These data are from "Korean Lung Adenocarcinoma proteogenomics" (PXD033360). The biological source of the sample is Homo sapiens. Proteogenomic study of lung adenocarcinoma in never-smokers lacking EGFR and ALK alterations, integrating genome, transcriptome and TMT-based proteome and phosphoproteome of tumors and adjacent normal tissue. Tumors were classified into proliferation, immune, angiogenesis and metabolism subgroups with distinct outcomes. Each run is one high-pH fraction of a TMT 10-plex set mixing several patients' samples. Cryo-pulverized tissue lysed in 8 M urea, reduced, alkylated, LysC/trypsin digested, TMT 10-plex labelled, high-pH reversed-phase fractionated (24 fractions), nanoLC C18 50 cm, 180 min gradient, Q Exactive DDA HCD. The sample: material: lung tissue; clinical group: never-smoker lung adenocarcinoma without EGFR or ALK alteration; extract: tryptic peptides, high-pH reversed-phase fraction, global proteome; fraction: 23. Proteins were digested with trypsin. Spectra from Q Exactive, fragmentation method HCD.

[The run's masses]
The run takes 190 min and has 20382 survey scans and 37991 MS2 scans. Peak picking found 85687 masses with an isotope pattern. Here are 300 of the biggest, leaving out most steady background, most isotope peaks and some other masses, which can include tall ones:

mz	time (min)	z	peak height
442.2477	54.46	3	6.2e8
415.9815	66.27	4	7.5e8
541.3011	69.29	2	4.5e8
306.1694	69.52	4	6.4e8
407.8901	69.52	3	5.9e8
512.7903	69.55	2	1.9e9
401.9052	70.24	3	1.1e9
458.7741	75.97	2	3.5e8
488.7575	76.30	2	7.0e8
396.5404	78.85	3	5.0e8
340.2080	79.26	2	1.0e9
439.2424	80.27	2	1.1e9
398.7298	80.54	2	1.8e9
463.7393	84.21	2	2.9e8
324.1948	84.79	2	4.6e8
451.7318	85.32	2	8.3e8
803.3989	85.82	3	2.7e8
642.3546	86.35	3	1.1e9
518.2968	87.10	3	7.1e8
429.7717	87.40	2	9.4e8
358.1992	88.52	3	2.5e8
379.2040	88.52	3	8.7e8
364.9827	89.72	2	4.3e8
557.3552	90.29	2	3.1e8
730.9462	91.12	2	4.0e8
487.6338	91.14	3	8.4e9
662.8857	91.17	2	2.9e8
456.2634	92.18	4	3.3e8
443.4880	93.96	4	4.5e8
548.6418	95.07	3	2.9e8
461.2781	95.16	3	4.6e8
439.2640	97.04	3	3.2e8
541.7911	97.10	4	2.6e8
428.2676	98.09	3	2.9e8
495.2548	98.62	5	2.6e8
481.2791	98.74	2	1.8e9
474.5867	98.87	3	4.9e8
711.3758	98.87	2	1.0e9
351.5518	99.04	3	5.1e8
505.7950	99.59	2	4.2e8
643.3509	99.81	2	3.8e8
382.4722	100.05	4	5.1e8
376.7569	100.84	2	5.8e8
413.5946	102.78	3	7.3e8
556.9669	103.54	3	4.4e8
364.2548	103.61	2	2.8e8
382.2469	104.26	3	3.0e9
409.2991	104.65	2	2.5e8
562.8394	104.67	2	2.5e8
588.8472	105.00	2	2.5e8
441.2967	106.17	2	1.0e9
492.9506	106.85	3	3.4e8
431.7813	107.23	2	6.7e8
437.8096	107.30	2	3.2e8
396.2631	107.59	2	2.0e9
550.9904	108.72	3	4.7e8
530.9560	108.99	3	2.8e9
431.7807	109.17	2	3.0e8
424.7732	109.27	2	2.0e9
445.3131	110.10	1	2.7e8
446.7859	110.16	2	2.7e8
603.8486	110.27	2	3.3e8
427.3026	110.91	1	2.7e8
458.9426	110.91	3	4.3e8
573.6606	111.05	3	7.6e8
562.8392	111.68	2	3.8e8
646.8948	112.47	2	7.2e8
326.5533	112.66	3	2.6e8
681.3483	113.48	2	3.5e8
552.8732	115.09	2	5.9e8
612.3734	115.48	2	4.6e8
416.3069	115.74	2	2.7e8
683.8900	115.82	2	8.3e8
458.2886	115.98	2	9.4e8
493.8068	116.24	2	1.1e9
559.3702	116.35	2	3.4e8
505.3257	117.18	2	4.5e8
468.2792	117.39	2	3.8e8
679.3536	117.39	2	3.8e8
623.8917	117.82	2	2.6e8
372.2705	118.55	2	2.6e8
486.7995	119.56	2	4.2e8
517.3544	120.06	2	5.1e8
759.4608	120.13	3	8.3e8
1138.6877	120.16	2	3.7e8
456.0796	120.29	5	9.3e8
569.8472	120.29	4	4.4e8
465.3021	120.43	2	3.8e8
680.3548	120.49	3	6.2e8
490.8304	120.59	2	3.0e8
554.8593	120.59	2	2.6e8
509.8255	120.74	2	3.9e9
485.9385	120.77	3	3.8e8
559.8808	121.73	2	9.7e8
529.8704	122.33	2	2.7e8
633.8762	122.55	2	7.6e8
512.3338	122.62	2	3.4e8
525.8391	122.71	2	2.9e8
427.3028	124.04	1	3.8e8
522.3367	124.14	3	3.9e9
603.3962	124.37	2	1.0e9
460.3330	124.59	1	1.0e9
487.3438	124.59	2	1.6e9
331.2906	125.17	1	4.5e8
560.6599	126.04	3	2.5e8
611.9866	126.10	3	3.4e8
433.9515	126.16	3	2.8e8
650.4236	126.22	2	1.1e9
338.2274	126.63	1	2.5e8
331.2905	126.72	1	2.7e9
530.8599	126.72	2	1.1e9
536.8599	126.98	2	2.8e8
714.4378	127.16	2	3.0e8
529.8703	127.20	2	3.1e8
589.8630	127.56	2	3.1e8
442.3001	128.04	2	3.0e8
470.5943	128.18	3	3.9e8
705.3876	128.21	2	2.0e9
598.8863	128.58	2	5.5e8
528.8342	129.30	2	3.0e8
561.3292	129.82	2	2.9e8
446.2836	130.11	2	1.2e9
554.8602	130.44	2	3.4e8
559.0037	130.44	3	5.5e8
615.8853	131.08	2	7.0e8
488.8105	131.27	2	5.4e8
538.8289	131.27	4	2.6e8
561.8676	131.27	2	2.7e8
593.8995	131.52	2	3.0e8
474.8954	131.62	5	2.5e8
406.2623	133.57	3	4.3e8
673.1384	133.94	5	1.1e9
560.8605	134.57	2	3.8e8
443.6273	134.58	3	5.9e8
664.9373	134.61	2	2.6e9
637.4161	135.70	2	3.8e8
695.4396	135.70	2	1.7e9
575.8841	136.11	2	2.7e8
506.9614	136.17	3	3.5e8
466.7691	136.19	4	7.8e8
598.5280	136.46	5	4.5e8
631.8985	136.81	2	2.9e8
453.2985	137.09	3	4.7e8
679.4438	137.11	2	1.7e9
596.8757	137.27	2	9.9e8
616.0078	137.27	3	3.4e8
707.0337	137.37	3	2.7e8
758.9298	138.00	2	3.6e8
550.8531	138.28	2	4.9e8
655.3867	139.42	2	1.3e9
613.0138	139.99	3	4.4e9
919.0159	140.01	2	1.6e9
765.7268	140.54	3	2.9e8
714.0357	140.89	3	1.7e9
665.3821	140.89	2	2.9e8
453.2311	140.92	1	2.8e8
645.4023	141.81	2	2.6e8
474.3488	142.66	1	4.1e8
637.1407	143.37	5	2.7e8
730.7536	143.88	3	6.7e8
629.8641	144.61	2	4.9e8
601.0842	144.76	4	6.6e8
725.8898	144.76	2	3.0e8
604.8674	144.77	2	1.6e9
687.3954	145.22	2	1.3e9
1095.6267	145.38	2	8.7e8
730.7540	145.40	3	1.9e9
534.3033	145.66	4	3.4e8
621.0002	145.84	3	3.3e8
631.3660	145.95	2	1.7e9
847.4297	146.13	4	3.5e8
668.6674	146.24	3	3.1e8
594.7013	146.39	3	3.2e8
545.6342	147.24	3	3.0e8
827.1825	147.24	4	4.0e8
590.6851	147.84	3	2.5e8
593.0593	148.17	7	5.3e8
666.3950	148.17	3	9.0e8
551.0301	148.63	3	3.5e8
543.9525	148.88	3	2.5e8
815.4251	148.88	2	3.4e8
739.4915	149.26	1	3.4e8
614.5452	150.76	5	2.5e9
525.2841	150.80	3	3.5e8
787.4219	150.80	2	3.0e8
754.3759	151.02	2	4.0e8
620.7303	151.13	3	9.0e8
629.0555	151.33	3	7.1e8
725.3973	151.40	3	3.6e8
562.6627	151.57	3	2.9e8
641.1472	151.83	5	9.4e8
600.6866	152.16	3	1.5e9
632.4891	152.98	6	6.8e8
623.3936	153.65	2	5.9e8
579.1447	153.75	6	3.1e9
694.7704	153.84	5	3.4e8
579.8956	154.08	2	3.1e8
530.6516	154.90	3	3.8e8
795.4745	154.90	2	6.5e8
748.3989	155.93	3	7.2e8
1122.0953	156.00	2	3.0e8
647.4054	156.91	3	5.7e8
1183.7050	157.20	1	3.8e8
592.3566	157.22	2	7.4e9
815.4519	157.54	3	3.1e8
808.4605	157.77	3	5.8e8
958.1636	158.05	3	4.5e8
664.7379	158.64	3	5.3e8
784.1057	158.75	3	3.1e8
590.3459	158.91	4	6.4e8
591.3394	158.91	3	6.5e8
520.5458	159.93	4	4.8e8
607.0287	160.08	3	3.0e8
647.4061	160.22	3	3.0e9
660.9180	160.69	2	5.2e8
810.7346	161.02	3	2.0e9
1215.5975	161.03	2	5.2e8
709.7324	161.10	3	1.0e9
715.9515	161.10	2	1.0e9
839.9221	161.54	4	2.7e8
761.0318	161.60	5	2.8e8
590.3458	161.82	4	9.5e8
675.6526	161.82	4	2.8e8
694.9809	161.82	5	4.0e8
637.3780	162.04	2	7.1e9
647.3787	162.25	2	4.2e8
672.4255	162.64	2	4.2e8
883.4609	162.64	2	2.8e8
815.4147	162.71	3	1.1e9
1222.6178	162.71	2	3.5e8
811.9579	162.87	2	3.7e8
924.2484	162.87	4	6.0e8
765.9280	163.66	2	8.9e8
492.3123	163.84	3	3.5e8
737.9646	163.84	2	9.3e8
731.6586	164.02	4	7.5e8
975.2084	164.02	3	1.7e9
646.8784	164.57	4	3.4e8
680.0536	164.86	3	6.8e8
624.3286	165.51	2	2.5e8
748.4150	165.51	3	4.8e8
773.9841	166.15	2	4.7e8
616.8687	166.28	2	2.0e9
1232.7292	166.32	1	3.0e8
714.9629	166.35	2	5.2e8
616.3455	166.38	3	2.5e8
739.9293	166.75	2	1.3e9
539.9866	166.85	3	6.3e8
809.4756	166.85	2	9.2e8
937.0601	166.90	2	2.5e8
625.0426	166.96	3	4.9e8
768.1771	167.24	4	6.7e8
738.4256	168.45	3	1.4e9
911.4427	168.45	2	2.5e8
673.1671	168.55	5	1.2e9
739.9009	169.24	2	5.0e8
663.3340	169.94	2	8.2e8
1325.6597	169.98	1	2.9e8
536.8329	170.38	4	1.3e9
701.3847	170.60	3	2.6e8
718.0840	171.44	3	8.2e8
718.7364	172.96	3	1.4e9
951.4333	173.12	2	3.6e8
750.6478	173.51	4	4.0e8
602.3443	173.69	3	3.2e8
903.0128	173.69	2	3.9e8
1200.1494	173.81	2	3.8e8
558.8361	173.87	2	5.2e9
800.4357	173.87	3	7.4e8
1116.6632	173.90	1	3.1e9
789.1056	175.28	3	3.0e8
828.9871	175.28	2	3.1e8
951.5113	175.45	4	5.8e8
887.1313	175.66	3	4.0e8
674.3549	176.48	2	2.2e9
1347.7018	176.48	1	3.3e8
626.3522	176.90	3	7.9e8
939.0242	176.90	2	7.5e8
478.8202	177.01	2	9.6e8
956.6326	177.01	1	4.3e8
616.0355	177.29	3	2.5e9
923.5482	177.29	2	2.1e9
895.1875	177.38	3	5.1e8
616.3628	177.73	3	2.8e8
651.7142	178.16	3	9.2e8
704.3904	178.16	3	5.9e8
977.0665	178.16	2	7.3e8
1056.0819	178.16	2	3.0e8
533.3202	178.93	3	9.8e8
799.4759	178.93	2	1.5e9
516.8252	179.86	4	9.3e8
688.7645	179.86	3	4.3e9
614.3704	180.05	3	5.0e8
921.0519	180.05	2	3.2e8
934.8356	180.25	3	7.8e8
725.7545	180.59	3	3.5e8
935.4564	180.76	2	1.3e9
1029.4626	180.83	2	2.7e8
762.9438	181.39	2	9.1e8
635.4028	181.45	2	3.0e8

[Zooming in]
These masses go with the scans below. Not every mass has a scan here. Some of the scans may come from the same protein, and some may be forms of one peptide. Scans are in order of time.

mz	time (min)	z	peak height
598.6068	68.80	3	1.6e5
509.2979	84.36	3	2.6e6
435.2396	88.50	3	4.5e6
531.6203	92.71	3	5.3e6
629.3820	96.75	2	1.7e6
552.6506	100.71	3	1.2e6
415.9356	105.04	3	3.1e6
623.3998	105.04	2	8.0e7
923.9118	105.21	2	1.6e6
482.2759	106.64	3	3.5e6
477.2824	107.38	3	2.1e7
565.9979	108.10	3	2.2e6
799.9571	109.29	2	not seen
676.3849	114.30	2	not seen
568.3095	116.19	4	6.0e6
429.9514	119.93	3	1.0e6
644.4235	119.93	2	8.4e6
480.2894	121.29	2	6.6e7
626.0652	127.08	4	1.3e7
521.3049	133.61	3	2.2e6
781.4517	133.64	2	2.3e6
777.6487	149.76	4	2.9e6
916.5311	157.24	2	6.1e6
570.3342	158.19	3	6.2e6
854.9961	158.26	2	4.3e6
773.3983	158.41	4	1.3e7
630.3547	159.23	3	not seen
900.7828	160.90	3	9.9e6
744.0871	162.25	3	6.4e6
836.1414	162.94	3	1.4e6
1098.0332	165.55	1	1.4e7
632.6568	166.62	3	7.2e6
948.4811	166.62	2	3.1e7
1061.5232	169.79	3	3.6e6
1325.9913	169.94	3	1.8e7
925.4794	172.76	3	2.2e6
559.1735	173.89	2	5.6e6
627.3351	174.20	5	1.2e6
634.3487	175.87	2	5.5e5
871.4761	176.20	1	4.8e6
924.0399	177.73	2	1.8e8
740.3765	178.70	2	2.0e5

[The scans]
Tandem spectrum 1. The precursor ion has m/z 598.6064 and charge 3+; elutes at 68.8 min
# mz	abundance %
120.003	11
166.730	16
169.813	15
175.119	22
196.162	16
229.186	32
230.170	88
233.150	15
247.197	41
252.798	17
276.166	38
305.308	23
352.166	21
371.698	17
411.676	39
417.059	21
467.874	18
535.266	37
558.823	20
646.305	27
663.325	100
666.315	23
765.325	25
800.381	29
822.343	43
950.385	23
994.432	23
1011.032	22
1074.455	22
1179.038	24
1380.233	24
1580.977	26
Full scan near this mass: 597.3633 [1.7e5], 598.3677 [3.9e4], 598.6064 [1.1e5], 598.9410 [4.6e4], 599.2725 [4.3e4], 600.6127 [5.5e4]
Assignment: (tmt)-C(cam)TC(cam)NGATHQVTC(cam)R
Est. probability: 0.99
Source protein: IgGFc-binding protein (FCGBP, Q9Y6R7)
Annotated peaks:
663.325,y(5)
230.170,intact tag
822.343,b(5)
535.266,y(4)
800.381,y(6)
646.305,y(5)-NH3
765.325,b(4)
994.432,b(7)
175.119,y(1)

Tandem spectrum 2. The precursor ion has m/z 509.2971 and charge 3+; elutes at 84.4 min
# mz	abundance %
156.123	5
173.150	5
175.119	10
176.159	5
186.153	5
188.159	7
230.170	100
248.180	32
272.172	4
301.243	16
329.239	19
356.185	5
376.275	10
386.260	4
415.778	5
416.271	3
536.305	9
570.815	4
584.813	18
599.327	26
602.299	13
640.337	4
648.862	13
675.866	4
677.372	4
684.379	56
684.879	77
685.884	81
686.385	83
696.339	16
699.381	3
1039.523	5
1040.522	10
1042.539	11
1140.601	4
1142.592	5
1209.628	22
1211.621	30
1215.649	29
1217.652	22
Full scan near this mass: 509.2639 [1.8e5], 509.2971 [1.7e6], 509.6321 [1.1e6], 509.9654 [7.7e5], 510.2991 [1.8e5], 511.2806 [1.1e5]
Assignment: (tmt)-VGSK(tmt)C(cam)C(cam)K(tmt)
Est. probability: 0.90
Source protein: Albumin (ALB, P02768)
Annotated peaks:
230.170,intact tag
599.327,y(6)++
329.239,b(1)
696.339,y(3)
301.243,a(1)
376.275,y(1)
536.305,y(2)
415.778,b(4)++
570.815,y(5)++
386.260,b(2)

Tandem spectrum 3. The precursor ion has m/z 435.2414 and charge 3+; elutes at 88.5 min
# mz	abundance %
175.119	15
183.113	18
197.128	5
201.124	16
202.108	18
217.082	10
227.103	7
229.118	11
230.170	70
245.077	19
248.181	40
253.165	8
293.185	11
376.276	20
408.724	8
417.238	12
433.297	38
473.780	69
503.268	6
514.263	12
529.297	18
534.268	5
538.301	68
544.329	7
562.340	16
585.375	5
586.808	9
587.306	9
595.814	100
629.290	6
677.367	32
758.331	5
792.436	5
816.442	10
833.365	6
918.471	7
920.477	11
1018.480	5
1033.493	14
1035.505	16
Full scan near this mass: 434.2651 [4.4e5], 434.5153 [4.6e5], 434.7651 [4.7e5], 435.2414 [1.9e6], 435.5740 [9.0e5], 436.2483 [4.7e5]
Assignment: LDELRDEGK(tmt)
Est. probability: 0.99
Source protein: Albumin (ALB, P02768)
Annotated peaks:
595.814,y(8)++
230.170,intact tag
473.780,y(6)++
538.301,y(7)++
433.297,y(2)
677.367,y(4)
376.276,y(1)
245.077,int. DE
529.297,y(7)-H2O++
562.340,y(3)
201.124,a(2)
514.263,int. DELR
417.238,y(5)++
229.118,b(2)
816.442,y(5)-NH3
217.082,int. DE-CO
587.306,y(8)-NH3++
586.808,y(8)-H2O++
408.724,y(5)-NH3++
544.329,y(3)-H2O

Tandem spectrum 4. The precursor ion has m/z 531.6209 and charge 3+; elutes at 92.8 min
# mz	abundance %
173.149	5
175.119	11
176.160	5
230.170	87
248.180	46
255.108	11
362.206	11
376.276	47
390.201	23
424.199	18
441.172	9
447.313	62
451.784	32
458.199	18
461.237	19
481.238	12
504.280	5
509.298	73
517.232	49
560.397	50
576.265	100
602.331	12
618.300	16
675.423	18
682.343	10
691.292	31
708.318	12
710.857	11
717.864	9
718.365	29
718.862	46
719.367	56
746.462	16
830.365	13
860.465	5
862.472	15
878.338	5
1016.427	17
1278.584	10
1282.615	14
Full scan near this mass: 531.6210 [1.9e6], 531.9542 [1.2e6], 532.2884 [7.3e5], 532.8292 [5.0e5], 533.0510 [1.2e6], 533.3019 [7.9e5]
Assignment: (tmt)-C(cam)ADDRADLAK(tmt)
Est. probability: 0.99
Source protein: Albumin (ALB, P02768)
Annotated peaks:
576.265,b(3)
230.170,intact tag
509.298,y(7)++
447.313,y(2)
560.397,y(3)
517.232,b(7)++
376.276,y(1)
451.784,y(6)++
691.292,b(4)
390.201,b(1)
461.237,b(2)
675.423,y(4)
424.199,b(5)++
458.199,int. ADDR
1016.427,b(7)-NH3
746.462,y(5)
830.365,b(5)-NH3
602.331,y(9)++
362.206,a(1)

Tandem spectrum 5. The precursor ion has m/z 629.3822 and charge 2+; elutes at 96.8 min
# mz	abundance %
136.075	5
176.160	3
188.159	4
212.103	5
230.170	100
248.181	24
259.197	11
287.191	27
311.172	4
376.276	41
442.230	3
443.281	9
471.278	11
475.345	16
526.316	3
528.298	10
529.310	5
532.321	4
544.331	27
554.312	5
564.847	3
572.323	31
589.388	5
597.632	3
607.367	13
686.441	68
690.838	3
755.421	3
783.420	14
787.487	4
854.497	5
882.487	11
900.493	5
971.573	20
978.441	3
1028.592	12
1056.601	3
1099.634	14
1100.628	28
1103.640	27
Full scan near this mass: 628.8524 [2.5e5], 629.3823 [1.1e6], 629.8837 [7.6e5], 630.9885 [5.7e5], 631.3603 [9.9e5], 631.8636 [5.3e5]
Assignment: (tmt)-GPSTPNVK(tmt)
Est. probability: 0.99
Source protein: a variant or close relative of Ubiquitin carboxyl-terminal hydrolase 15 (USP15, Q9Y4E8)
Annotated peaks:
230.170,intact tag
686.441,y(4)
376.276,y(1)
572.323,b(4)
287.191,b(1)
544.331,a(4)
971.573,y(7)
475.345,y(2)
783.420,b(6)
882.487,b(7)
471.278,b(3)
259.197,a(1)
443.281,a(3)
554.312,b(4)-H2O
212.103,int. PN
589.388,y(3)
854.497,a(7)
787.487,y(5)
311.172,int. PNV
755.421,a(6)

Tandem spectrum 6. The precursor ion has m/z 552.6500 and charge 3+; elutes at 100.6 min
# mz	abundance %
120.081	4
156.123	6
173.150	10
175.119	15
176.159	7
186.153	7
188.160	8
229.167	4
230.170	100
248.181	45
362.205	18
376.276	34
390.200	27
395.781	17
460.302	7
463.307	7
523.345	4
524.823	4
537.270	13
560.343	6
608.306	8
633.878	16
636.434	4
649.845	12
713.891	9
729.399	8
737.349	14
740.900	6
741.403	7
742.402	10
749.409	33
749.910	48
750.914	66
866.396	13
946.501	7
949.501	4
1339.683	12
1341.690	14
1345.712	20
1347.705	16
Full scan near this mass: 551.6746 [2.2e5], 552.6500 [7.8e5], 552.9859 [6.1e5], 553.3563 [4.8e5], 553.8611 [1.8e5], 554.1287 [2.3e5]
Assignment: (tmt)-C(cam)FAEEGK(tmt)K(tmt)
Est. probability: 0.99
Source protein: Albumin (ALB, P02768)
Annotated peaks:
230.170,intact tag
376.276,y(1)
390.200,b(1)
362.205,a(1)
395.781,y(3)++
633.878,y(7)++
737.349,b(4)
866.396,b(5)
537.270,b(2)
608.306,b(3)
460.302,y(4)++
560.343,y(6)++
120.081,immonium F
524.823,y(5)++

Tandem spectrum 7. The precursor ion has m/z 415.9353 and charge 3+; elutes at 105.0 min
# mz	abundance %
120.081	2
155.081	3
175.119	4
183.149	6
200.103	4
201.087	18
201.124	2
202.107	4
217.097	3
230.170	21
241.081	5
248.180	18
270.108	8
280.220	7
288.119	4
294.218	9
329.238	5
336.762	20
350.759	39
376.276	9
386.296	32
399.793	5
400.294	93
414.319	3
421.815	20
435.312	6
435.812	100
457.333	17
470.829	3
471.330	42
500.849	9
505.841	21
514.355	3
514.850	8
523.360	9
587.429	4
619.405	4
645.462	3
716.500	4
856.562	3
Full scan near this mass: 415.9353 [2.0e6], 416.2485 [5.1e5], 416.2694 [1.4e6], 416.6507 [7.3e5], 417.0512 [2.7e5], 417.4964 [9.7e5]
Assignment: (tmt)-K(tmt)LVAASQA
Est. probability: 0.98
Source protein: Albumin (ALB, P02768)
Annotated peaks:
435.812,b(4)++
400.294,b(3)++
471.330,b(5)++
350.759,b(2)++
505.841,b(6)-H2O++
230.170,intact tag
201.087,y(2)-NH3
294.218,b(1)++
514.850,b(6)++
200.103,y(2)-H2O
288.119,y(3)-NH3
587.429,b(1)

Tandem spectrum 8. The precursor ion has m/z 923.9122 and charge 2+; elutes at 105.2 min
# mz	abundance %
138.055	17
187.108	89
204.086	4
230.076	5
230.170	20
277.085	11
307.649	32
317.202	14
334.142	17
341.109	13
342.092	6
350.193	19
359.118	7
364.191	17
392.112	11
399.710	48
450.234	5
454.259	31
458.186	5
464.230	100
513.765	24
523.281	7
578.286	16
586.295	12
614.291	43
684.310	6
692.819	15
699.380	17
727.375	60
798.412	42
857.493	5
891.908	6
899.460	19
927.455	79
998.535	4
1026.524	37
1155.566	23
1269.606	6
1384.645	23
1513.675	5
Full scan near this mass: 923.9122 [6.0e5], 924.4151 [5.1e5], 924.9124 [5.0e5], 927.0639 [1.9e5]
Assignment: (tmt)-SHC(cam)IAEVENDEM(ox)PA
Est. probability: 0.99
Source protein: Albumin (ALB, P02768)
Annotated peaks:
187.108,y(2)
927.455,b(6)
727.375,b(4)
614.291,b(3)
798.412,b(5)
1026.524,b(7)
454.259,b(2)
513.765,b(7)++
1384.645,b(10)
1155.566,b(8)
230.170,intact tag
899.460,a(6)
334.142,y(3)
699.380,a(4)
578.286,b(8)++
692.819,b(10)++
317.202,b(1)
341.109,int. END-H2O
586.295,a(3)
392.112,int. DEM(ox)
277.085,int. EM(ox)
359.118,int. END
1269.606,b(9)
891.908,parent-CH4SO++
684.310,b(10)-NH3++
458.186,int. VEND
1513.675,b(11)
230.076,int. ND
998.535,a(7)

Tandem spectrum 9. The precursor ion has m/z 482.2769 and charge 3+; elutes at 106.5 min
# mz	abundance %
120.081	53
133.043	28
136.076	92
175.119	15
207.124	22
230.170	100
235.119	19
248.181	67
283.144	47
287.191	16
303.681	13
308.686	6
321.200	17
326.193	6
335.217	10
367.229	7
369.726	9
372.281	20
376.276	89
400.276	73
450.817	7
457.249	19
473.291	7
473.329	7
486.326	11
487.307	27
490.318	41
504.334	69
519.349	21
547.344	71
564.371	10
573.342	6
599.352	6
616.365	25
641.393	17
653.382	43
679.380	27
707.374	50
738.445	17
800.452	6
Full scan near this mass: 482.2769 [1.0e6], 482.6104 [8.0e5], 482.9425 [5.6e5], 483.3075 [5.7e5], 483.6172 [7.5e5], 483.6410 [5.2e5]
Assignment: (tmt)-GLFC(cam)PHQK(tmt)
Est. probability: 0.99
Source protein: T-cell surface glycoprotein CD5 (CD5, P06127)
Annotated peaks:
230.170,intact tag
376.276,y(1)
400.276,b(2)
547.344,b(3)
504.334,y(2)
120.081,immonium F
707.374,b(4)
133.043,immonium C(cam)
679.380,a(4)
487.307,y(2)-NH3
207.124,int. PH-CO
519.349,a(3)
372.281,a(2)
235.119,int. PH
738.445,y(4)
321.200,y(3)++
641.393,y(3)
287.191,b(1)
486.326,y(2)-H2O
369.726,y(4)++

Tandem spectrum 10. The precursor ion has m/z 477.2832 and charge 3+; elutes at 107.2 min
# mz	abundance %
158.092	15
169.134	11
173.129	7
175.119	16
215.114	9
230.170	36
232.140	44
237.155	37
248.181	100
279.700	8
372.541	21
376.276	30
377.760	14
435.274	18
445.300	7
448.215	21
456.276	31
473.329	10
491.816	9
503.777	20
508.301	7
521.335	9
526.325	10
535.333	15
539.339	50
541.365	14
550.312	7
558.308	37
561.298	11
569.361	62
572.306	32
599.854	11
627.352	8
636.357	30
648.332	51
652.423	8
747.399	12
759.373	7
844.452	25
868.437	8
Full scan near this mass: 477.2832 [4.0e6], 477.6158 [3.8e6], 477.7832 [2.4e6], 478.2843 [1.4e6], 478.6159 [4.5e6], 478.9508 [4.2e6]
Assignment: (tmt)-SRLPVSLSEGR
Est. probability: 0.99
Source protein: IgGFc-binding protein (FCGBP, Q9Y6R7)
Annotated peaks:
569.361,b(3)-NH3
648.332,y(6)
232.140,y(2)
237.155,b(2)++
230.170,intact tag
456.276,b(2)-NH3
844.452,y(8)
448.215,y(4)
435.274,b(6)++
175.119,y(1)
158.092,y(1)-NH3
535.333,b(8)++
747.399,y(7)
599.854,b(9)++
561.298,y(5)
526.325,b(8)-H2O++
491.816,b(7)++
215.114,y(2)-NH3

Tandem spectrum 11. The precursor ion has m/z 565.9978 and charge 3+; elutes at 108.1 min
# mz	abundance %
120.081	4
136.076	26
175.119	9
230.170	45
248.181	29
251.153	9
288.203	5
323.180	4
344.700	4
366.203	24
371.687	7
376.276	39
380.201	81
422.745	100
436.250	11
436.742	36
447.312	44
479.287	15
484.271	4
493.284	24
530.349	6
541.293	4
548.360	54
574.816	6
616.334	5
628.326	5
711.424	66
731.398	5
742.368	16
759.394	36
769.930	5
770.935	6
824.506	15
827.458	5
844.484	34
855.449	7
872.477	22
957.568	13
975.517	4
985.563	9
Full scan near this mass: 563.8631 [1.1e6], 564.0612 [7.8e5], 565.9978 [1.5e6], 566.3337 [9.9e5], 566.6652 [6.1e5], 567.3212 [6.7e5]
Assignment: (tmt)-RDGSNIIYTAK(tmt)
Est. probability: 0.99
Source protein: DnaJ homolog subfamily B member 4 (DNAJB4, Q9UDY4)
Annotated peaks:
380.201,b(5)++
711.424,y(4)
548.360,y(3)
230.170,intact tag
447.312,y(2)
376.276,y(1)
759.394,b(5)
436.742,b(6)++
844.484,a(6)
136.076,immonium Y
493.284,b(7)++
872.477,b(6)
742.368,b(5)-NH3
824.506,y(5)
957.568,a(7)
985.563,b(7)
251.153,b(2)++
855.449,b(6)-NH3
371.687,b(5)-NH3++
530.349,y(3)-H2O
574.816,b(8)++
628.326,b(4)-NH3
616.334,b(9)-H2O++
731.398,a(5)
323.180,b(4)++
541.293,b(3)-NH3
484.271,b(2)-NH3

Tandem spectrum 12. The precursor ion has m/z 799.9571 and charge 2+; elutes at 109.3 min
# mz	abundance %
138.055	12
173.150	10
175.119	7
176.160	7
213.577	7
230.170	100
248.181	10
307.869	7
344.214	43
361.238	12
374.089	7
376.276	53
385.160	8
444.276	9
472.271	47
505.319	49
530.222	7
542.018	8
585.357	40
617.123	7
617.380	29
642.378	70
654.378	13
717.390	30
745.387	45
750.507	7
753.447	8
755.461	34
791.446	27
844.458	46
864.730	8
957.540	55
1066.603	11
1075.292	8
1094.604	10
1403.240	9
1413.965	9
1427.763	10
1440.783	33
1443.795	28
Assignment: (tmt)-NQLC(cam)VLHEK(tmt)
Est. probability: 0.99
Source protein: Albumin (ALB, P02768)
Annotated peaks:
230.170,intact tag
642.378,y(3)
957.540,b(6)
376.276,y(1)
505.319,y(2)
472.271,b(2)
844.458,b(5)
745.387,b(4)
344.214,b(1)
585.357,b(3)
755.461,y(4)
717.390,a(4)
791.446,parent-NH3++
1066.603,a(7)
1094.604,b(7)
444.276,a(2)

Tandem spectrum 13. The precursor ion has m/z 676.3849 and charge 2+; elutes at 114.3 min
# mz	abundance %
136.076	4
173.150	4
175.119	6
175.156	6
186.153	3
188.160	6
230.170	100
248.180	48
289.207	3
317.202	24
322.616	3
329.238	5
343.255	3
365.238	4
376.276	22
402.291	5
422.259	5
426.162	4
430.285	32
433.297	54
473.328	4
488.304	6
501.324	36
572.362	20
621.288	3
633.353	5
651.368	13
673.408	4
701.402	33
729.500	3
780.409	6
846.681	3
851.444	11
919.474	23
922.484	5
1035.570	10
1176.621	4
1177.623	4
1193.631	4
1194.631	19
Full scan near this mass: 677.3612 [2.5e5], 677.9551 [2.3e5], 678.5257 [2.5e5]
Assignment: (tmt)-SLAAQM(ox)EK(tmt)
Est. probability: 0.99
Source protein: CWF19-like protein 2 (CWF19L2, Q2TBE0)
Annotated peaks:
230.170,intact tag
501.324,b(3)
430.285,b(2)
317.202,b(1)
376.276,y(1)
572.362,b(4)
851.444,y(5)
1035.570,y(7)
780.409,y(4)
402.291,a(2)
922.484,y(6)
473.328,a(3)
289.207,a(1)

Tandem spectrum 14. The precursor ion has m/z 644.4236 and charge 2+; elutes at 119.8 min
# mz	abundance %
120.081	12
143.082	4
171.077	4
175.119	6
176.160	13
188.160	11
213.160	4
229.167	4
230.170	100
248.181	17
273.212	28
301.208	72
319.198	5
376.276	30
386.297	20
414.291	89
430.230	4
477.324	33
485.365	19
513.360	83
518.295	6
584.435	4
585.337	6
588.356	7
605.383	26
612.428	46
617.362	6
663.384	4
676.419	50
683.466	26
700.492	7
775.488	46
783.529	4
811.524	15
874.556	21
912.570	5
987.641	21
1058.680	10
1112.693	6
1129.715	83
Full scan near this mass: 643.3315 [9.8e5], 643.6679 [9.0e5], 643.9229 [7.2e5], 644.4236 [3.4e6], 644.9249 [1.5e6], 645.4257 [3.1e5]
Assignment: (tmt)-ALVVAQTK(tmt)
Est. probability: 0.99
Source protein: IgGFc-binding protein (FCGBP, Q9Y6R7)
Annotated peaks:
230.170,intact tag
414.291,b(2)
513.360,b(3)
301.208,b(1)
676.419,y(4)
612.428,b(4)
775.488,y(5)
477.324,y(2)
376.276,y(1)
273.212,a(1)
605.383,y(3)
683.466,b(5)
874.556,y(6)
987.641,y(7)
386.297,a(2)
485.365,a(3)
811.524,b(6)
588.356,y(3)-NH3
912.570,b(7)
213.160,int. LV
783.529,a(6)
584.435,a(4)

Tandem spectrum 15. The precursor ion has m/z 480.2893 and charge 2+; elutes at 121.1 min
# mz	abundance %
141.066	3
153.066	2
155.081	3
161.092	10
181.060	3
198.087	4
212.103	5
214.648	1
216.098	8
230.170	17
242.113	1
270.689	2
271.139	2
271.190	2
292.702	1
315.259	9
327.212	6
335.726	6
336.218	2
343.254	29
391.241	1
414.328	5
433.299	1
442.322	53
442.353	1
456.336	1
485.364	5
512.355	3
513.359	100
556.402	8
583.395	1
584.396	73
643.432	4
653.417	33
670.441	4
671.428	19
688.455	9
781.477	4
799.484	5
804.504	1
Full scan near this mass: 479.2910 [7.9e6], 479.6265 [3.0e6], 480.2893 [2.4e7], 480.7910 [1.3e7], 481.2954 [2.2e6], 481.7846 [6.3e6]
Assignment: (tmt)-LVAASQAA
Est. probability: 0.99
Source protein: Albumin (ALB, P02768)
Annotated peaks:
513.359,b(3)
584.396,b(4)
442.322,b(2)
653.417,b(5)-H2O
343.254,b(1)
671.428,b(5)
230.170,intact tag
161.092,y(2)
315.259,a(1)
216.098,int. SQ
556.402,a(4)
799.484,b(6)
414.328,a(2)
485.364,a(3)
781.477,b(6)-H2O
643.432,a(5)
198.087,int. SQ-H2O
271.139,y(3)-H2O

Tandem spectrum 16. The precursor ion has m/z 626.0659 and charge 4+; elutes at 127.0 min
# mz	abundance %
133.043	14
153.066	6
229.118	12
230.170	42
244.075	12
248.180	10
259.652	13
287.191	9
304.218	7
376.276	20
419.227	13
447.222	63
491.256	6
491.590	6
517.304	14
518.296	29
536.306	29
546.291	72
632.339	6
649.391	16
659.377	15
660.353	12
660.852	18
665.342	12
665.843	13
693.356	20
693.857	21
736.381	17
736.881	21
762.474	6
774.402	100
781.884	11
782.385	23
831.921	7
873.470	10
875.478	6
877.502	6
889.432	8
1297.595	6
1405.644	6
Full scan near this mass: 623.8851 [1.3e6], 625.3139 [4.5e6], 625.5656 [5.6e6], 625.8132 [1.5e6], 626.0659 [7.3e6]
Assignment: (tmt)-GC(cam)VLDVC(cam)M(ox)GGGDRDILC(cam)K(tmt) at M+2
Est. probability: 0.90
Source protein: IgGFc-binding protein (FCGBP, Q9Y6R7)
Annotated peaks:
774.402,b(5)
546.291,b(3)
447.222,b(2)
230.170,intact tag
518.296,a(3)
536.306,y(2)
376.276,y(1)
660.852,y(10)++ iso1
649.391,y(3)
659.377,b(4)
133.043,immonium C(cam)
517.304,y(6)++
419.227,a(2)
229.118,int. LD
660.353,y(10)++
873.470,b(6)
287.191,b(1)
877.502,y(5)
762.474,y(4)

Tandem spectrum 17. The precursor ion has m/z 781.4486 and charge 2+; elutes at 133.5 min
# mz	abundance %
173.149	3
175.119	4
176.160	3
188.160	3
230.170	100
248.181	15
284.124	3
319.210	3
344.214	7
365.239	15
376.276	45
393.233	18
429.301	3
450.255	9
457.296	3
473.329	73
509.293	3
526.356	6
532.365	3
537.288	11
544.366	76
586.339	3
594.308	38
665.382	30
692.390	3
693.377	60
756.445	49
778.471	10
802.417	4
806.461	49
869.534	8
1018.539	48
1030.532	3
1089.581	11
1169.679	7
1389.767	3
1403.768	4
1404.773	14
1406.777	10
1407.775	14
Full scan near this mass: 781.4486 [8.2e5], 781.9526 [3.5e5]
Assignment: (tmt)-YGSGVLPDAPK(tmt)
Est. probability: 0.90
Source protein: RNA polymerase-associated protein RTF1 homolog (RTF1, Q92541)
Annotated peaks:
230.170,intact tag
544.366,y(3)
473.329,y(2)
693.377,b(5)
756.445,y(5)
806.461,b(6)
1018.539,b(8)
376.276,y(1)
594.308,b(4)
665.382,a(5)
393.233,b(1)
365.239,a(1)
537.288,b(3)
1089.581,b(9)
778.471,a(6)
450.255,b(2)
869.534,y(6)
1169.679,y(10)
526.356,y(3)-H2O
284.124,int. PDA
509.293,a(3)

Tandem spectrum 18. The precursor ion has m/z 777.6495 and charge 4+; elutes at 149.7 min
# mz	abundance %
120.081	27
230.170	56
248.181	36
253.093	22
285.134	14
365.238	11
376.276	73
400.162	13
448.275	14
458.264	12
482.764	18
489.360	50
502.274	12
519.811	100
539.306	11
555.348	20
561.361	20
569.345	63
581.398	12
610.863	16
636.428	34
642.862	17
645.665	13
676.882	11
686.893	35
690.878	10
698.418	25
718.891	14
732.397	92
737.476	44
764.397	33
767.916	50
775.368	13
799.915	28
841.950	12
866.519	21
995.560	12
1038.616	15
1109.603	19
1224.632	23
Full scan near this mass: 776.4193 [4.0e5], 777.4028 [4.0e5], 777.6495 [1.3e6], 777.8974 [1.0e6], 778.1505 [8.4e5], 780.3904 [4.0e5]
Assignment: no reliable match

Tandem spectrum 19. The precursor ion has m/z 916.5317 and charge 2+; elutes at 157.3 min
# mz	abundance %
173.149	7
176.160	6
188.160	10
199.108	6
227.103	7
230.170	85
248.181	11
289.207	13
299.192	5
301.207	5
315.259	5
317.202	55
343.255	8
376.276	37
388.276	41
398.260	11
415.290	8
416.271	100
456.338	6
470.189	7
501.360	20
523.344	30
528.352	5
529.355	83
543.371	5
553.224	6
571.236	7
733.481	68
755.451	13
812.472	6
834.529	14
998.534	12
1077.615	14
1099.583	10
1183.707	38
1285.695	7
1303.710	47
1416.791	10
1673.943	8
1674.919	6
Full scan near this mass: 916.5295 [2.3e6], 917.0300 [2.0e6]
Assignment: (tmt)-SVLPEGGETPLFK(tmt)
Est. probability: 0.99
Source protein: Gelsolin (GSN, P06396)
Annotated peaks:
416.271,b(2)
230.170,intact tag
529.355,b(3)
733.481,y(4)
317.202,b(1)
1303.710,y(10)
388.276,a(2)
376.276,y(1)
523.344,y(2)
501.360,a(3)
834.529,y(5)
1077.615,y(8)
289.207,a(1)
755.451,b(5)
998.534,b(8)
398.260,b(2)-H2O
1416.791,y(11)
1099.583,b(9)
470.189,int. PEGGE
1285.695,y(10)-H2O
571.236,int. PEGGET
227.103,int. PE
812.472,b(6)
199.108,int. TP

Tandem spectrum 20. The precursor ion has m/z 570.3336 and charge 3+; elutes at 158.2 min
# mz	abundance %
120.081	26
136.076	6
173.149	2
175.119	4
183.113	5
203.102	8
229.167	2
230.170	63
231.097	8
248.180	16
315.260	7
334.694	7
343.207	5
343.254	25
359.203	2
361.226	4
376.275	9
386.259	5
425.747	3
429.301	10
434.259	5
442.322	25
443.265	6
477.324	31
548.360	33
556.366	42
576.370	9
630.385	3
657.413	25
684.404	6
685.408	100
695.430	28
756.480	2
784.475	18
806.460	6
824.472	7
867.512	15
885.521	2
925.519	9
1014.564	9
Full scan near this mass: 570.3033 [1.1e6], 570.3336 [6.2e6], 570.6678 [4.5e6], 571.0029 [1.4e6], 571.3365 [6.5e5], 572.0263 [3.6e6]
Assignment: (tmt)-LVNEVTEFAK(tmt)T
Est. probability: 0.99
Source protein: Albumin (ALB, P02768)
Annotated peaks:
685.408,b(4)
230.170,intact tag
556.366,b(3)
548.360,y(3)
477.324,y(2)
695.430,y(4)
120.081,immonium F
343.254,b(1)
442.322,b(2)
657.413,a(4)
784.475,b(5)
867.512,b(6)-H2O
429.301,int. AK(tmt)
576.370,int. FAK(tmt)
1014.564,b(7)
925.519,y(6)
231.097,int. TE
203.102,int. TE-CO
315.260,a(1)
824.472,y(5)
806.460,y(5)-H2O
756.480,a(5)
885.521,b(6)

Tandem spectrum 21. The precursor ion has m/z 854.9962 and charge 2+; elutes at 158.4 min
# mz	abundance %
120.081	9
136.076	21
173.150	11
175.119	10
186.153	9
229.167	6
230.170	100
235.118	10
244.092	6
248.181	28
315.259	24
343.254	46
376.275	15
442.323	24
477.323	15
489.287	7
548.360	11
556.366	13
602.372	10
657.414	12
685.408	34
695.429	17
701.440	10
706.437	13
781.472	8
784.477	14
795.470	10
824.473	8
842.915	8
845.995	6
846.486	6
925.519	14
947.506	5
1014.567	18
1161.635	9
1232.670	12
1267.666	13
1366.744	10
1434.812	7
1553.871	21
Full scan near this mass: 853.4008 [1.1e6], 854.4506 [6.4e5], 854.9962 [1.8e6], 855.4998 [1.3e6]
The same neutral mass as scan 20, in a different charge state and at about the same time. Shared peaks include that scan's b(4), b(5), b(7), y(2), y(3), y(4), y(5) and y(6).
Assignment: (tmt)-LVNEVTEFAK(tmt)T
Est. probability: 0.99
Source protein: Albumin (ALB, P02768)
Annotated peaks:
230.170,intact tag
343.254,b(1)
685.408,b(4)
315.259,a(1)
442.323,b(2)
1014.567,b(7)
695.429,y(4)
477.323,y(2)
784.477,b(5)
925.519,y(6)
556.366,b(3)
1267.666,y(9)
1232.670,b(9)
657.414,a(4)
548.360,y(3)
795.470,b(10)++
1366.744,y(10)
1161.635,b(8)
120.081,immonium F
824.473,y(5)
846.486,parent-NH3++
845.995,parent-H2O++
244.092,int. NE

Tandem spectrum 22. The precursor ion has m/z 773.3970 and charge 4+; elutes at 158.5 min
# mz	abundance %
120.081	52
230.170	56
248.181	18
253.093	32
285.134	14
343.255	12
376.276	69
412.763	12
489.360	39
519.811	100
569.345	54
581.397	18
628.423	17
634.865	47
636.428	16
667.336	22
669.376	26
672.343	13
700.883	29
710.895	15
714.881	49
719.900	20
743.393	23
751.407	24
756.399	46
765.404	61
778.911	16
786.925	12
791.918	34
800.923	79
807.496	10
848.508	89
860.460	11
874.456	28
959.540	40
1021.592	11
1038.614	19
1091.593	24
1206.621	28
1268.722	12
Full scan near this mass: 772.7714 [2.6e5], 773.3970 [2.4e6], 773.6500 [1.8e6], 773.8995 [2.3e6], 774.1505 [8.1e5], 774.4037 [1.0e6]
Assignment: (tmt)-LVRPEVDVMC(cam)TAFHDNEE(-h2o)TFLK(tmt)
Est. probability: 0.65
Runners-up: (tmt)-LVRPEVDVMC(cam)TAFHDNEET(-h2o)FLK(tmt), probability 0.15; (tmt)-LVRPEVDVMC(cam)TAFHDNE(-h2o)ETFLK(tmt), probability 0.05
These differ only in where the modification sits.
Source protein: Albumin (ALB, P02768)
Annotated peaks for the first candidate:
519.811,b(7)++
848.508,y(5)
800.923,b(12)++
376.276,y(1)
765.404,b(11)++
230.170,intact tag
569.345,b(8)++
120.081,immonium F
714.881,b(10)++
634.865,b(9)++
756.399,b(11)-H2O++
959.540,y(6)-H2O
489.360,y(2)
791.918,b(12)-H2O++
253.093,int. HD
1206.621,y(8)
874.456,b(13)++
1091.593,y(7)
667.336,b(15)+++
1038.614,b(7)
581.397,b(3)-NH3
636.428,y(3)
285.134,int. FH
672.343,y(9)++
412.763,b(5)++
1268.722,b(9)
343.255,b(1)
1021.592,b(7)-NH3
807.496,b(5)-NH3

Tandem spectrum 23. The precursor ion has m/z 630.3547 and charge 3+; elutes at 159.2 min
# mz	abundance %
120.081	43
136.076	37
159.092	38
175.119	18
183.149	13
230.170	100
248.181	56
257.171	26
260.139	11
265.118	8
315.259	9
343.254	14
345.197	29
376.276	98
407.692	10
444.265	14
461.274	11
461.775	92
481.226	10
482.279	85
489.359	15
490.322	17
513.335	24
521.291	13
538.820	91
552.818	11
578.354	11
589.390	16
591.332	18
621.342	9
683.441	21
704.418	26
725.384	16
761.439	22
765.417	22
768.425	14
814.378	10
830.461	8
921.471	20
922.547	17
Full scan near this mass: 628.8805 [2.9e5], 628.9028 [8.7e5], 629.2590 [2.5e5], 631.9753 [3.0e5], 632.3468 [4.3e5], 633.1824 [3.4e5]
Assignment: (tmt)-IFVN(deam)GC(cam)WVGIHK(tmt)
Est. probability: 0.99
Source protein: DNA-directed RNA polymerase II subunit RPB2 (POLR2B, P30876)
Annotated peaks:
230.170,intact tag
376.276,y(1)
120.081,immonium F
159.092,immonium W
704.418,b(4)
257.171,y(2)++
513.335,y(2)
761.439,b(5)
683.441,y(4)
921.471,b(6)
490.322,b(2)
589.390,b(3)
343.254,b(1)
315.259,a(1)

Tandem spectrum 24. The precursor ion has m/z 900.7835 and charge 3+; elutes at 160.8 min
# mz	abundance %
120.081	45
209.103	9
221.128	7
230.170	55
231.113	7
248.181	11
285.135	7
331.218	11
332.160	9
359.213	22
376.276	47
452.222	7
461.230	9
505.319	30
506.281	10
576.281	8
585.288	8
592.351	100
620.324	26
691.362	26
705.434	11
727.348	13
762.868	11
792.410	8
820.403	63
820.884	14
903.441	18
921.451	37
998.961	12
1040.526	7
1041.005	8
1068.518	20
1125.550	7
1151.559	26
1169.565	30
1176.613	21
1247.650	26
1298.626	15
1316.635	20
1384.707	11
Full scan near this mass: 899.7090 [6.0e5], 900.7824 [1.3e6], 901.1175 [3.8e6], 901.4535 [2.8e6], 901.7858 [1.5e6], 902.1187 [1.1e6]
Assignment: (tmt)-EFNAETFTFHAD(-h2o)IC(cam)TLSEK(tmt)
Est. probability: 0.85
Source protein: Albumin (ALB, P02768)
Annotated peaks:
592.351,y(3)
820.403,b(5)
230.170,intact tag
376.276,y(1)
120.081,immonium F
921.451,b(6)
1169.565,b(8)
505.319,y(2)
1151.559,b(8)-H2O
691.362,b(4)
1247.650,y(9)
620.324,b(3)
359.213,b(1)
1176.613,y(8)
1068.518,b(7)
1316.635,b(9)
903.441,b(6)-H2O
1298.626,b(9)-H2O
727.348,b(10)++
762.868,b(11)++
1384.707,y(10)
705.434,y(4)
331.218,a(1)
506.281,b(2)
209.103,int. HA
792.410,a(5)
1041.005,y(16)++
285.135,int. FH
1040.526,a(7)

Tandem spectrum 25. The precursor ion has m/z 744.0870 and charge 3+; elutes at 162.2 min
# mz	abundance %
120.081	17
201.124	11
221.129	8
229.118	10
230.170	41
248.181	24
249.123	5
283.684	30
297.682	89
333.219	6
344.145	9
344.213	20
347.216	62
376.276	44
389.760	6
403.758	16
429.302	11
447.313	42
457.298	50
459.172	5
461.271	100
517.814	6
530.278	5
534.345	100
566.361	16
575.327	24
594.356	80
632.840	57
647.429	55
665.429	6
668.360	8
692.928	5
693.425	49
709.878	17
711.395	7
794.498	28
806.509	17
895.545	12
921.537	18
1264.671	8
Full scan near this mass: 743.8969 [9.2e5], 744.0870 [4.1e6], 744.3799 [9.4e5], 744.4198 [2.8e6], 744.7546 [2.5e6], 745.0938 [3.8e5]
Assignment: (tmt)-NLHVIDLDDATFLSAK(tmt)
Est. probability: 0.99
Source protein: ARL14 effector protein (ARL14EP, Q8N8R7)
Annotated peaks:
534.345,y(3)
461.271,b(6)++
297.682,b(3)++
594.356,b(3)
347.216,b(4)++
632.840,b(9)++
647.429,y(4)
457.298,b(2)
693.425,b(4)
376.276,y(1)
447.313,y(2)
230.170,intact tag
794.498,y(5)
575.327,b(8)++
344.213,b(1)
921.537,b(6)
709.878,b(11)-H2O++
806.509,b(5)
120.081,immonium F
403.758,b(5)++
566.361,a(3)
895.545,y(6)
201.124,int. LS
429.302,a(2)
229.118,int. ID
344.145,int. DLD
668.360,b(10)++
221.129,int. TF-CO
1264.671,b(9)
517.814,b(7)++
665.429,a(4)
459.172,int. DLDD
249.123,int. TF

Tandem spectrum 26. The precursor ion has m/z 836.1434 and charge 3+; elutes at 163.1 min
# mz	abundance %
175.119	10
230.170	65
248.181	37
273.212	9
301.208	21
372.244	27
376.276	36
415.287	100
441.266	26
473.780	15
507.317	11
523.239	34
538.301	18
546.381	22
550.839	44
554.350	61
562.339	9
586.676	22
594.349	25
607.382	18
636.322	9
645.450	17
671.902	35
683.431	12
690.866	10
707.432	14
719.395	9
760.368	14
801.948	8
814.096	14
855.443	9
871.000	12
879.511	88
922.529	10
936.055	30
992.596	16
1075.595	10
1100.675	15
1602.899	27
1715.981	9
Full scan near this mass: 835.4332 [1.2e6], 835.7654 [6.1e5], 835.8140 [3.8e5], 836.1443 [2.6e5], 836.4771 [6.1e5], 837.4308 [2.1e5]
Compared with scan 3, the neutral mass is about 1202.71 Da heavier. The peaks in common include that scan's y(1), y(3), y(6)++ and y(7)++.
Assignment: (tmt)-AAC(triox)LLPK(tmt)LDELRDEGK(tmt)
Est. probability: 0.90
Source protein: Albumin (ALB, P02768)
Annotated peaks:
415.287,y(2)-H2O
879.511,y(11)++
230.170,intact tag
376.276,y(1)
523.239,b(3)
936.055,y(12)++
372.244,b(2)
301.208,b(1)
538.301,y(7)++
992.596,y(13)++
473.780,y(6)++
683.431,int. PK(tmt)LD
871.000,y(11)-NH3++
1075.595,y(7)
636.322,b(4)
562.339,y(3)
273.212,a(1)

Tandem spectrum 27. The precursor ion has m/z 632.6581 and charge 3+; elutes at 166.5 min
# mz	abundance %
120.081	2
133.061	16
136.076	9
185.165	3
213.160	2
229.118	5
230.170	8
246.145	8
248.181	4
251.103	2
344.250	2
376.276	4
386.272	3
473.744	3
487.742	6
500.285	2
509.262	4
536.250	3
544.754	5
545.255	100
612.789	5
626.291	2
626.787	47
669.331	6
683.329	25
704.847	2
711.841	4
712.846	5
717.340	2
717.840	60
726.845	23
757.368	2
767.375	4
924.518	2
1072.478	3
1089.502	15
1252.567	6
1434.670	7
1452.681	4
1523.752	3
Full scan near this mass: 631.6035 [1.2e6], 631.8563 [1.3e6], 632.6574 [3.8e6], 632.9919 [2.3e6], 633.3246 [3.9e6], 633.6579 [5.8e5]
Assignment: (tmt)-RMPC(cam)AEDYLSVVLN
Est. probability: 0.99
Source protein: Albumin (ALB, P02768)
Annotated peaks:
545.255,b(7)++
717.840,b(10)-H2O++
626.787,b(8)++
683.329,b(9)++
726.845,b(10)++
133.061,y(1)
1089.502,b(7)
136.076,immonium Y
230.170,intact tag
246.145,y(2)
1434.670,b(10)-H2O
1252.567,b(8)
487.742,b(6)++
229.118,y(2)-NH3
767.375,b(11)-H2O++
1452.681,b(10)
1072.478,b(7)-NH3
185.165,int. VL-CO
386.272,b(1)
536.250,b(7)-H2O++
500.285,b(2)-NH3
213.160,int. VL
757.368,b(4)-NH3

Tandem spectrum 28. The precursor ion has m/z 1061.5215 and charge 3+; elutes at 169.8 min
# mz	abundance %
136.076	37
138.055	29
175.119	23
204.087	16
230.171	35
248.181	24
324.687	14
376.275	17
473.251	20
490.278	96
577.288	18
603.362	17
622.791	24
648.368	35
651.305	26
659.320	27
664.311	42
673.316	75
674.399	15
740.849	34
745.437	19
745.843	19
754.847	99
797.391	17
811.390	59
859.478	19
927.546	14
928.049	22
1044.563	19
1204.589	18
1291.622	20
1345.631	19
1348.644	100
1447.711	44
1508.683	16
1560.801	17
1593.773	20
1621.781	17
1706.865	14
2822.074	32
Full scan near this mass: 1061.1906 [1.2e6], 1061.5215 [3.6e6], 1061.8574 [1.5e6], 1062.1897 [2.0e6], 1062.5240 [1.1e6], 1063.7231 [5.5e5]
Assignment: (tmt)-RFDFMGTC(cam)TYLLVGSC(cam)GQNAALPAFR at M+1
Est. probability: 0.99
Source protein: IgGFc-binding protein (FCGBP, Q9Y6R7)
Annotated peaks:
1348.644,y(13)
754.847,b(10)++
490.278,y(4)
673.316,b(9)++
811.390,b(11)++
1447.711,y(14)
664.311,b(9)-H2O++
136.076,immonium Y
648.368,b(3)
230.171,intact tag
622.791,b(8)++
175.119,y(1)
1593.773,a(11)
1291.622,y(12)
473.251,y(4)-NH3
859.478,y(8)
745.843,b(10)-H2O++
745.437,y(7)
1345.631,b(9)
1044.563,y(10)
1204.589,y(11)
1560.801,y(15)
1621.781,b(11)
603.362,y(5)
1508.683,b(10)
674.399,y(6)
324.687,b(3)++

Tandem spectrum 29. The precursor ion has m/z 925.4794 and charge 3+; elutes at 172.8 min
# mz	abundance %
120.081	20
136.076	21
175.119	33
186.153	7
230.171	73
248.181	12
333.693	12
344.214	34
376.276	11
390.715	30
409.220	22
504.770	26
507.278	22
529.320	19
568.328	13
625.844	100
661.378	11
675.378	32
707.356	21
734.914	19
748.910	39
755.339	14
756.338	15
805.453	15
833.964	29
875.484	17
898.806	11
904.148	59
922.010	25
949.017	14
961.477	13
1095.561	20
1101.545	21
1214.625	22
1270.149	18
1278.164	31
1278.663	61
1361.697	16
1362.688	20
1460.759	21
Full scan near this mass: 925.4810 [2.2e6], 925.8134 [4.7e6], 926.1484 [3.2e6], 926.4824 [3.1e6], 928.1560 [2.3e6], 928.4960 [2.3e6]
Assignment: (tmt)-NYAEAK(tmt)DVFLGM(ox)FLYEYAR
Est. probability: 0.99
Source protein: Albumin (ALB, P02768)
Annotated peaks:
625.844,b(7)++
230.171,intact tag
904.148,parent-CH4SO+++
748.910,b(9)++
344.214,b(1)
175.119,y(1)
675.378,b(8)++
833.964,b(11)++
1214.625,y(10)-CH4SO
409.220,y(3)
507.278,b(2)
1460.759,y(12)-CH4SO
136.076,immonium Y
707.356,b(4)
120.081,immonium F
1361.697,y(11)-CH4SO
805.453,b(10)++
961.477,y(7)
568.328,b(6)++

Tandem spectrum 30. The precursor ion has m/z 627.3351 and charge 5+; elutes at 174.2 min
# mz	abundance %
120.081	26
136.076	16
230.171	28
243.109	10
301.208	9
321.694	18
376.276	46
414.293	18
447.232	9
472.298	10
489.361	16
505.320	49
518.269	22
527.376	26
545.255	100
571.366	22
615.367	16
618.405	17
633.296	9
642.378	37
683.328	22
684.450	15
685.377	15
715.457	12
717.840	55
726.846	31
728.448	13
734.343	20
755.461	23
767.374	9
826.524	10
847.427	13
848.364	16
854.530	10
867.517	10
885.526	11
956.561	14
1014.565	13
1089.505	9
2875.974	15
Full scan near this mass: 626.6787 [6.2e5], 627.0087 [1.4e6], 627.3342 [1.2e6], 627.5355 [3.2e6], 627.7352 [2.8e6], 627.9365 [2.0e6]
Against scan 27, this peptide measures about 1236.69 Da heavier. Shared peaks include that scan's b(7), b(7)++, b(9)++ and b(10)++.
Assignment: (tmt)-RMPC(cam)AEDYLSVVLNQLC(cam)VLHEK(tmt)
Est. probability: 0.90
Source protein: Albumin (ALB, P02768)
Annotated peaks:
545.255,b(7)++
717.840,b(10)-H2O++
505.320,y(2)
376.276,y(1)
642.378,y(3)
726.846,b(10)++
230.171,intact tag
755.461,y(4)
683.328,b(9)++
321.694,y(3)++
136.076,immonium Y
685.377,y(9)++
1014.565,y(6)
243.109,int. NQ
854.530,y(5)
1089.505,b(7)
767.374,b(11)-H2O++
Probable co-eluting peptide: (tmt)-LEVINSFLTDASQGR (3+), giving y(4) 447.232, b(2) 472.298, y(5) 518.269, b(3) 571.366, y(6) 633.296, b(4) 684.450, y(7) 734.343, y(8) 847.427, b(6) 885.526

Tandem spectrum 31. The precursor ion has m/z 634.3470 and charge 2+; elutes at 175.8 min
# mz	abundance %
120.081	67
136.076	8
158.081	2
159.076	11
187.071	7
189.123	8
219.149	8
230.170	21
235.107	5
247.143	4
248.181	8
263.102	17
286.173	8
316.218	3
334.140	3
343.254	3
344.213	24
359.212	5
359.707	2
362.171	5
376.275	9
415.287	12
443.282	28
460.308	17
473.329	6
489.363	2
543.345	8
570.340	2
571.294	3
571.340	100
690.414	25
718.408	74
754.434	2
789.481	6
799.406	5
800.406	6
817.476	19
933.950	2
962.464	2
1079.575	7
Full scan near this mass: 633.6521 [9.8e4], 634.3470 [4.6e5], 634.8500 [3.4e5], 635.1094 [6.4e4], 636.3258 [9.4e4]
Assignment: (tmt)-NVQFVFDAV
Est. probability: 0.99
Source protein: Guanine nucleotide-binding protein G(i) subunit alpha-1 (GNAI1, P63096) (or a close relative)
Annotated peaks:
571.340,b(3)
718.408,b(4)
120.081,immonium F
443.282,b(2)
690.414,a(4)
344.213,b(1)
230.170,intact tag
817.476,b(5)
263.102,int. FD
415.287,a(2)
159.076,int. DA-CO
543.345,a(3)
219.149,int. FV-CO
189.123,y(2)
187.071,int. DA
1079.575,b(7)
789.481,a(5)
235.107,int. FD-CO
362.171,int. VFD
247.143,int. FV
334.140,int. FDA
316.218,a(1)

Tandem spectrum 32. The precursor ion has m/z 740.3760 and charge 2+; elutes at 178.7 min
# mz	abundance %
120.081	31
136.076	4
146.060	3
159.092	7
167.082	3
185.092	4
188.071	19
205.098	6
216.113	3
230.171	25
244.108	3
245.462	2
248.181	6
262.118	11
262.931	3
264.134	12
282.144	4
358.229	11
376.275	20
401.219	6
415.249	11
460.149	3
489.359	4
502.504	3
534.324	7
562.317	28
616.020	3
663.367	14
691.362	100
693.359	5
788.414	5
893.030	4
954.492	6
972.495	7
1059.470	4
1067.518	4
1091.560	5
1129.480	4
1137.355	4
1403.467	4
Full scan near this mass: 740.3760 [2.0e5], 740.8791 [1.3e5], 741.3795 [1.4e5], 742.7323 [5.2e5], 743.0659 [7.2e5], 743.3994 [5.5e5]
Assignment: (tmt)-QGFEPPSFVGW
Est. probability: 0.99
Source protein: Gelsolin (GSN, P06396)
Annotated peaks:
691.362,b(4)
120.081,immonium F
562.317,b(3)
230.171,intact tag
663.367,a(4)
264.134,int. PPS-H2O
415.249,b(2)
358.229,b(1)
262.118,y(2)
159.092,immonium W
534.324,a(3)
972.495,b(7)
954.492,b(7)-H2O
205.098,y(1)
788.414,b(5)
282.144,int. PPS
185.092,int. PS
244.108,y(2)-H2O
167.082,int. PS-H2O

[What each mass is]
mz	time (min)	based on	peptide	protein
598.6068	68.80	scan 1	(tmt)-C(cam)TC(cam)NGATHQVTC(cam)R	FCGBP
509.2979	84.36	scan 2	(tmt)-VGSK(tmt)C(cam)C(cam)K(tmt)	ALB
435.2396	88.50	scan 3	LDELRDEGK(tmt)	ALB
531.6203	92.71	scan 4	(tmt)-C(cam)ADDRADLAK(tmt)	ALB
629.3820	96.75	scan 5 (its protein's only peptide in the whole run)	(tmt)-GPSTPNVK(tmt)	a variant or close relative of USP15 (rests on one peptide)
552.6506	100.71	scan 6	(tmt)-C(cam)FAEEGK(tmt)K(tmt)	ALB
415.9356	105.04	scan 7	(tmt)-K(tmt)LVAASQA	ALB
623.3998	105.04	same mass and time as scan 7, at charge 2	(tmt)-K(tmt)LVAASQA	ALB
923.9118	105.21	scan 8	(tmt)-SHC(cam)IAEVENDEM(ox)PA	ALB
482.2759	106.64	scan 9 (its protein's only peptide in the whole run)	(tmt)-GLFC(cam)PHQK(tmt)	CD5 (rests on one peptide)
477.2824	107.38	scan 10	(tmt)-SRLPVSLSEGR	FCGBP
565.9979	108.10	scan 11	(tmt)-RDGSNIIYTAK(tmt)	DNAJB4
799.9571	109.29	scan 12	(tmt)-NQLC(cam)VLHEK(tmt)	ALB
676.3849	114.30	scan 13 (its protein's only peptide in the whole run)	(tmt)-SLAAQM(ox)EK(tmt)	CWF19L2 (rests on one peptide)
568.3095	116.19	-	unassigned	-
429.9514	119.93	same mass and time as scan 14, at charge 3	(tmt)-ALVVAQTK(tmt)	FCGBP
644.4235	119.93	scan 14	(tmt)-ALVVAQTK(tmt)	FCGBP
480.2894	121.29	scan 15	(tmt)-LVAASQAA	ALB
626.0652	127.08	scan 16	(tmt)-GC(cam)VLDVC(cam)M(ox)GGGDRDILC(cam)K(tmt) at M+2	FCGBP
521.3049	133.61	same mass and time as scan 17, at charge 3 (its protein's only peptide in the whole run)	(tmt)-YGSGVLPDAPK(tmt)	RTF1 (rests on one peptide)
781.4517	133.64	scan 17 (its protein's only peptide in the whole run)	(tmt)-YGSGVLPDAPK(tmt)	RTF1 (rests on one peptide)
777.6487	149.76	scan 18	unassigned	-
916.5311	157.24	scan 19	(tmt)-SVLPEGGETPLFK(tmt)	GSN
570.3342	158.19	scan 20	(tmt)-LVNEVTEFAK(tmt)T	ALB
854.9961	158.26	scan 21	(tmt)-LVNEVTEFAK(tmt)T	ALB
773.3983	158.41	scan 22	(tmt)-LVRPEVDVMC(cam)TAFHDNEE(-h2o)TFLK(tmt) (site uncertain)	ALB
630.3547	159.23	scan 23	(tmt)-IFVN(deam)GC(cam)WVGIHK(tmt)	POLR2B
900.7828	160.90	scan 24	(tmt)-EFNAETFTFHAD(-h2o)IC(cam)TLSEK(tmt)	ALB
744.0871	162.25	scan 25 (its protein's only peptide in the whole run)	(tmt)-NLHVIDLDDATFLSAK(tmt)	ARL14EP (rests on one peptide)
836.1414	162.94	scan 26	(tmt)-AAC(triox)LLPK(tmt)LDELRDEGK(tmt)	ALB
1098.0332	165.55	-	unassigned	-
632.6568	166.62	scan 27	(tmt)-RMPC(cam)AEDYLSVVLN	ALB
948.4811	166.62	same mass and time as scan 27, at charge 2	(tmt)-RMPC(cam)AEDYLSVVLN	ALB
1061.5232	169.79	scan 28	(tmt)-RFDFMGTC(cam)TYLLVGSC(cam)GQNAALPAFR at M+1	FCGBP
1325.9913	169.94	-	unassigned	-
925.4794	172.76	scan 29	(tmt)-NYAEAK(tmt)DVFLGM(ox)FLYEYAR	ALB
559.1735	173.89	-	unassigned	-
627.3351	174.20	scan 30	(tmt)-RMPC(cam)AEDYLSVVLNQLC(cam)VLHEK(tmt)	ALB
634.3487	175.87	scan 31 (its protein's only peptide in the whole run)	(tmt)-NVQFVFDAV	GNAI1 (or a close relative) (rests on one peptide)
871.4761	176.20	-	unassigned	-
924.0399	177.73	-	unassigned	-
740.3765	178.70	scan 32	(tmt)-QGFEPPSFVGW	GSN

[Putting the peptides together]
- Scans 1, 10, 14, 16 and 28: 5 peptides of IgGFc-binding protein (FCGBP, Q9Y6R7). These scans cover residues 358-365, 557-567, 824-836, 879-904 and 1904-1921 of its 5405 residues.
- Scans 2, 3, 4, 6, 7, 8, 12, 15, 20, 21, 22, 24, 26, 27, 29 and 30: 15 peptides of Albumin (ALB, P02768). These scans cover residues 66-76, 139-160, 199-214, 277-286, 311-324, 342-360, 457-463, 469-490, 525-543 and 591-606 of its 609 residues.
- Scans 19 and 32: 2 peptides of Gelsolin (GSN, P06396). These scans cover residues 378-390 and 749-759 of its 782 residues.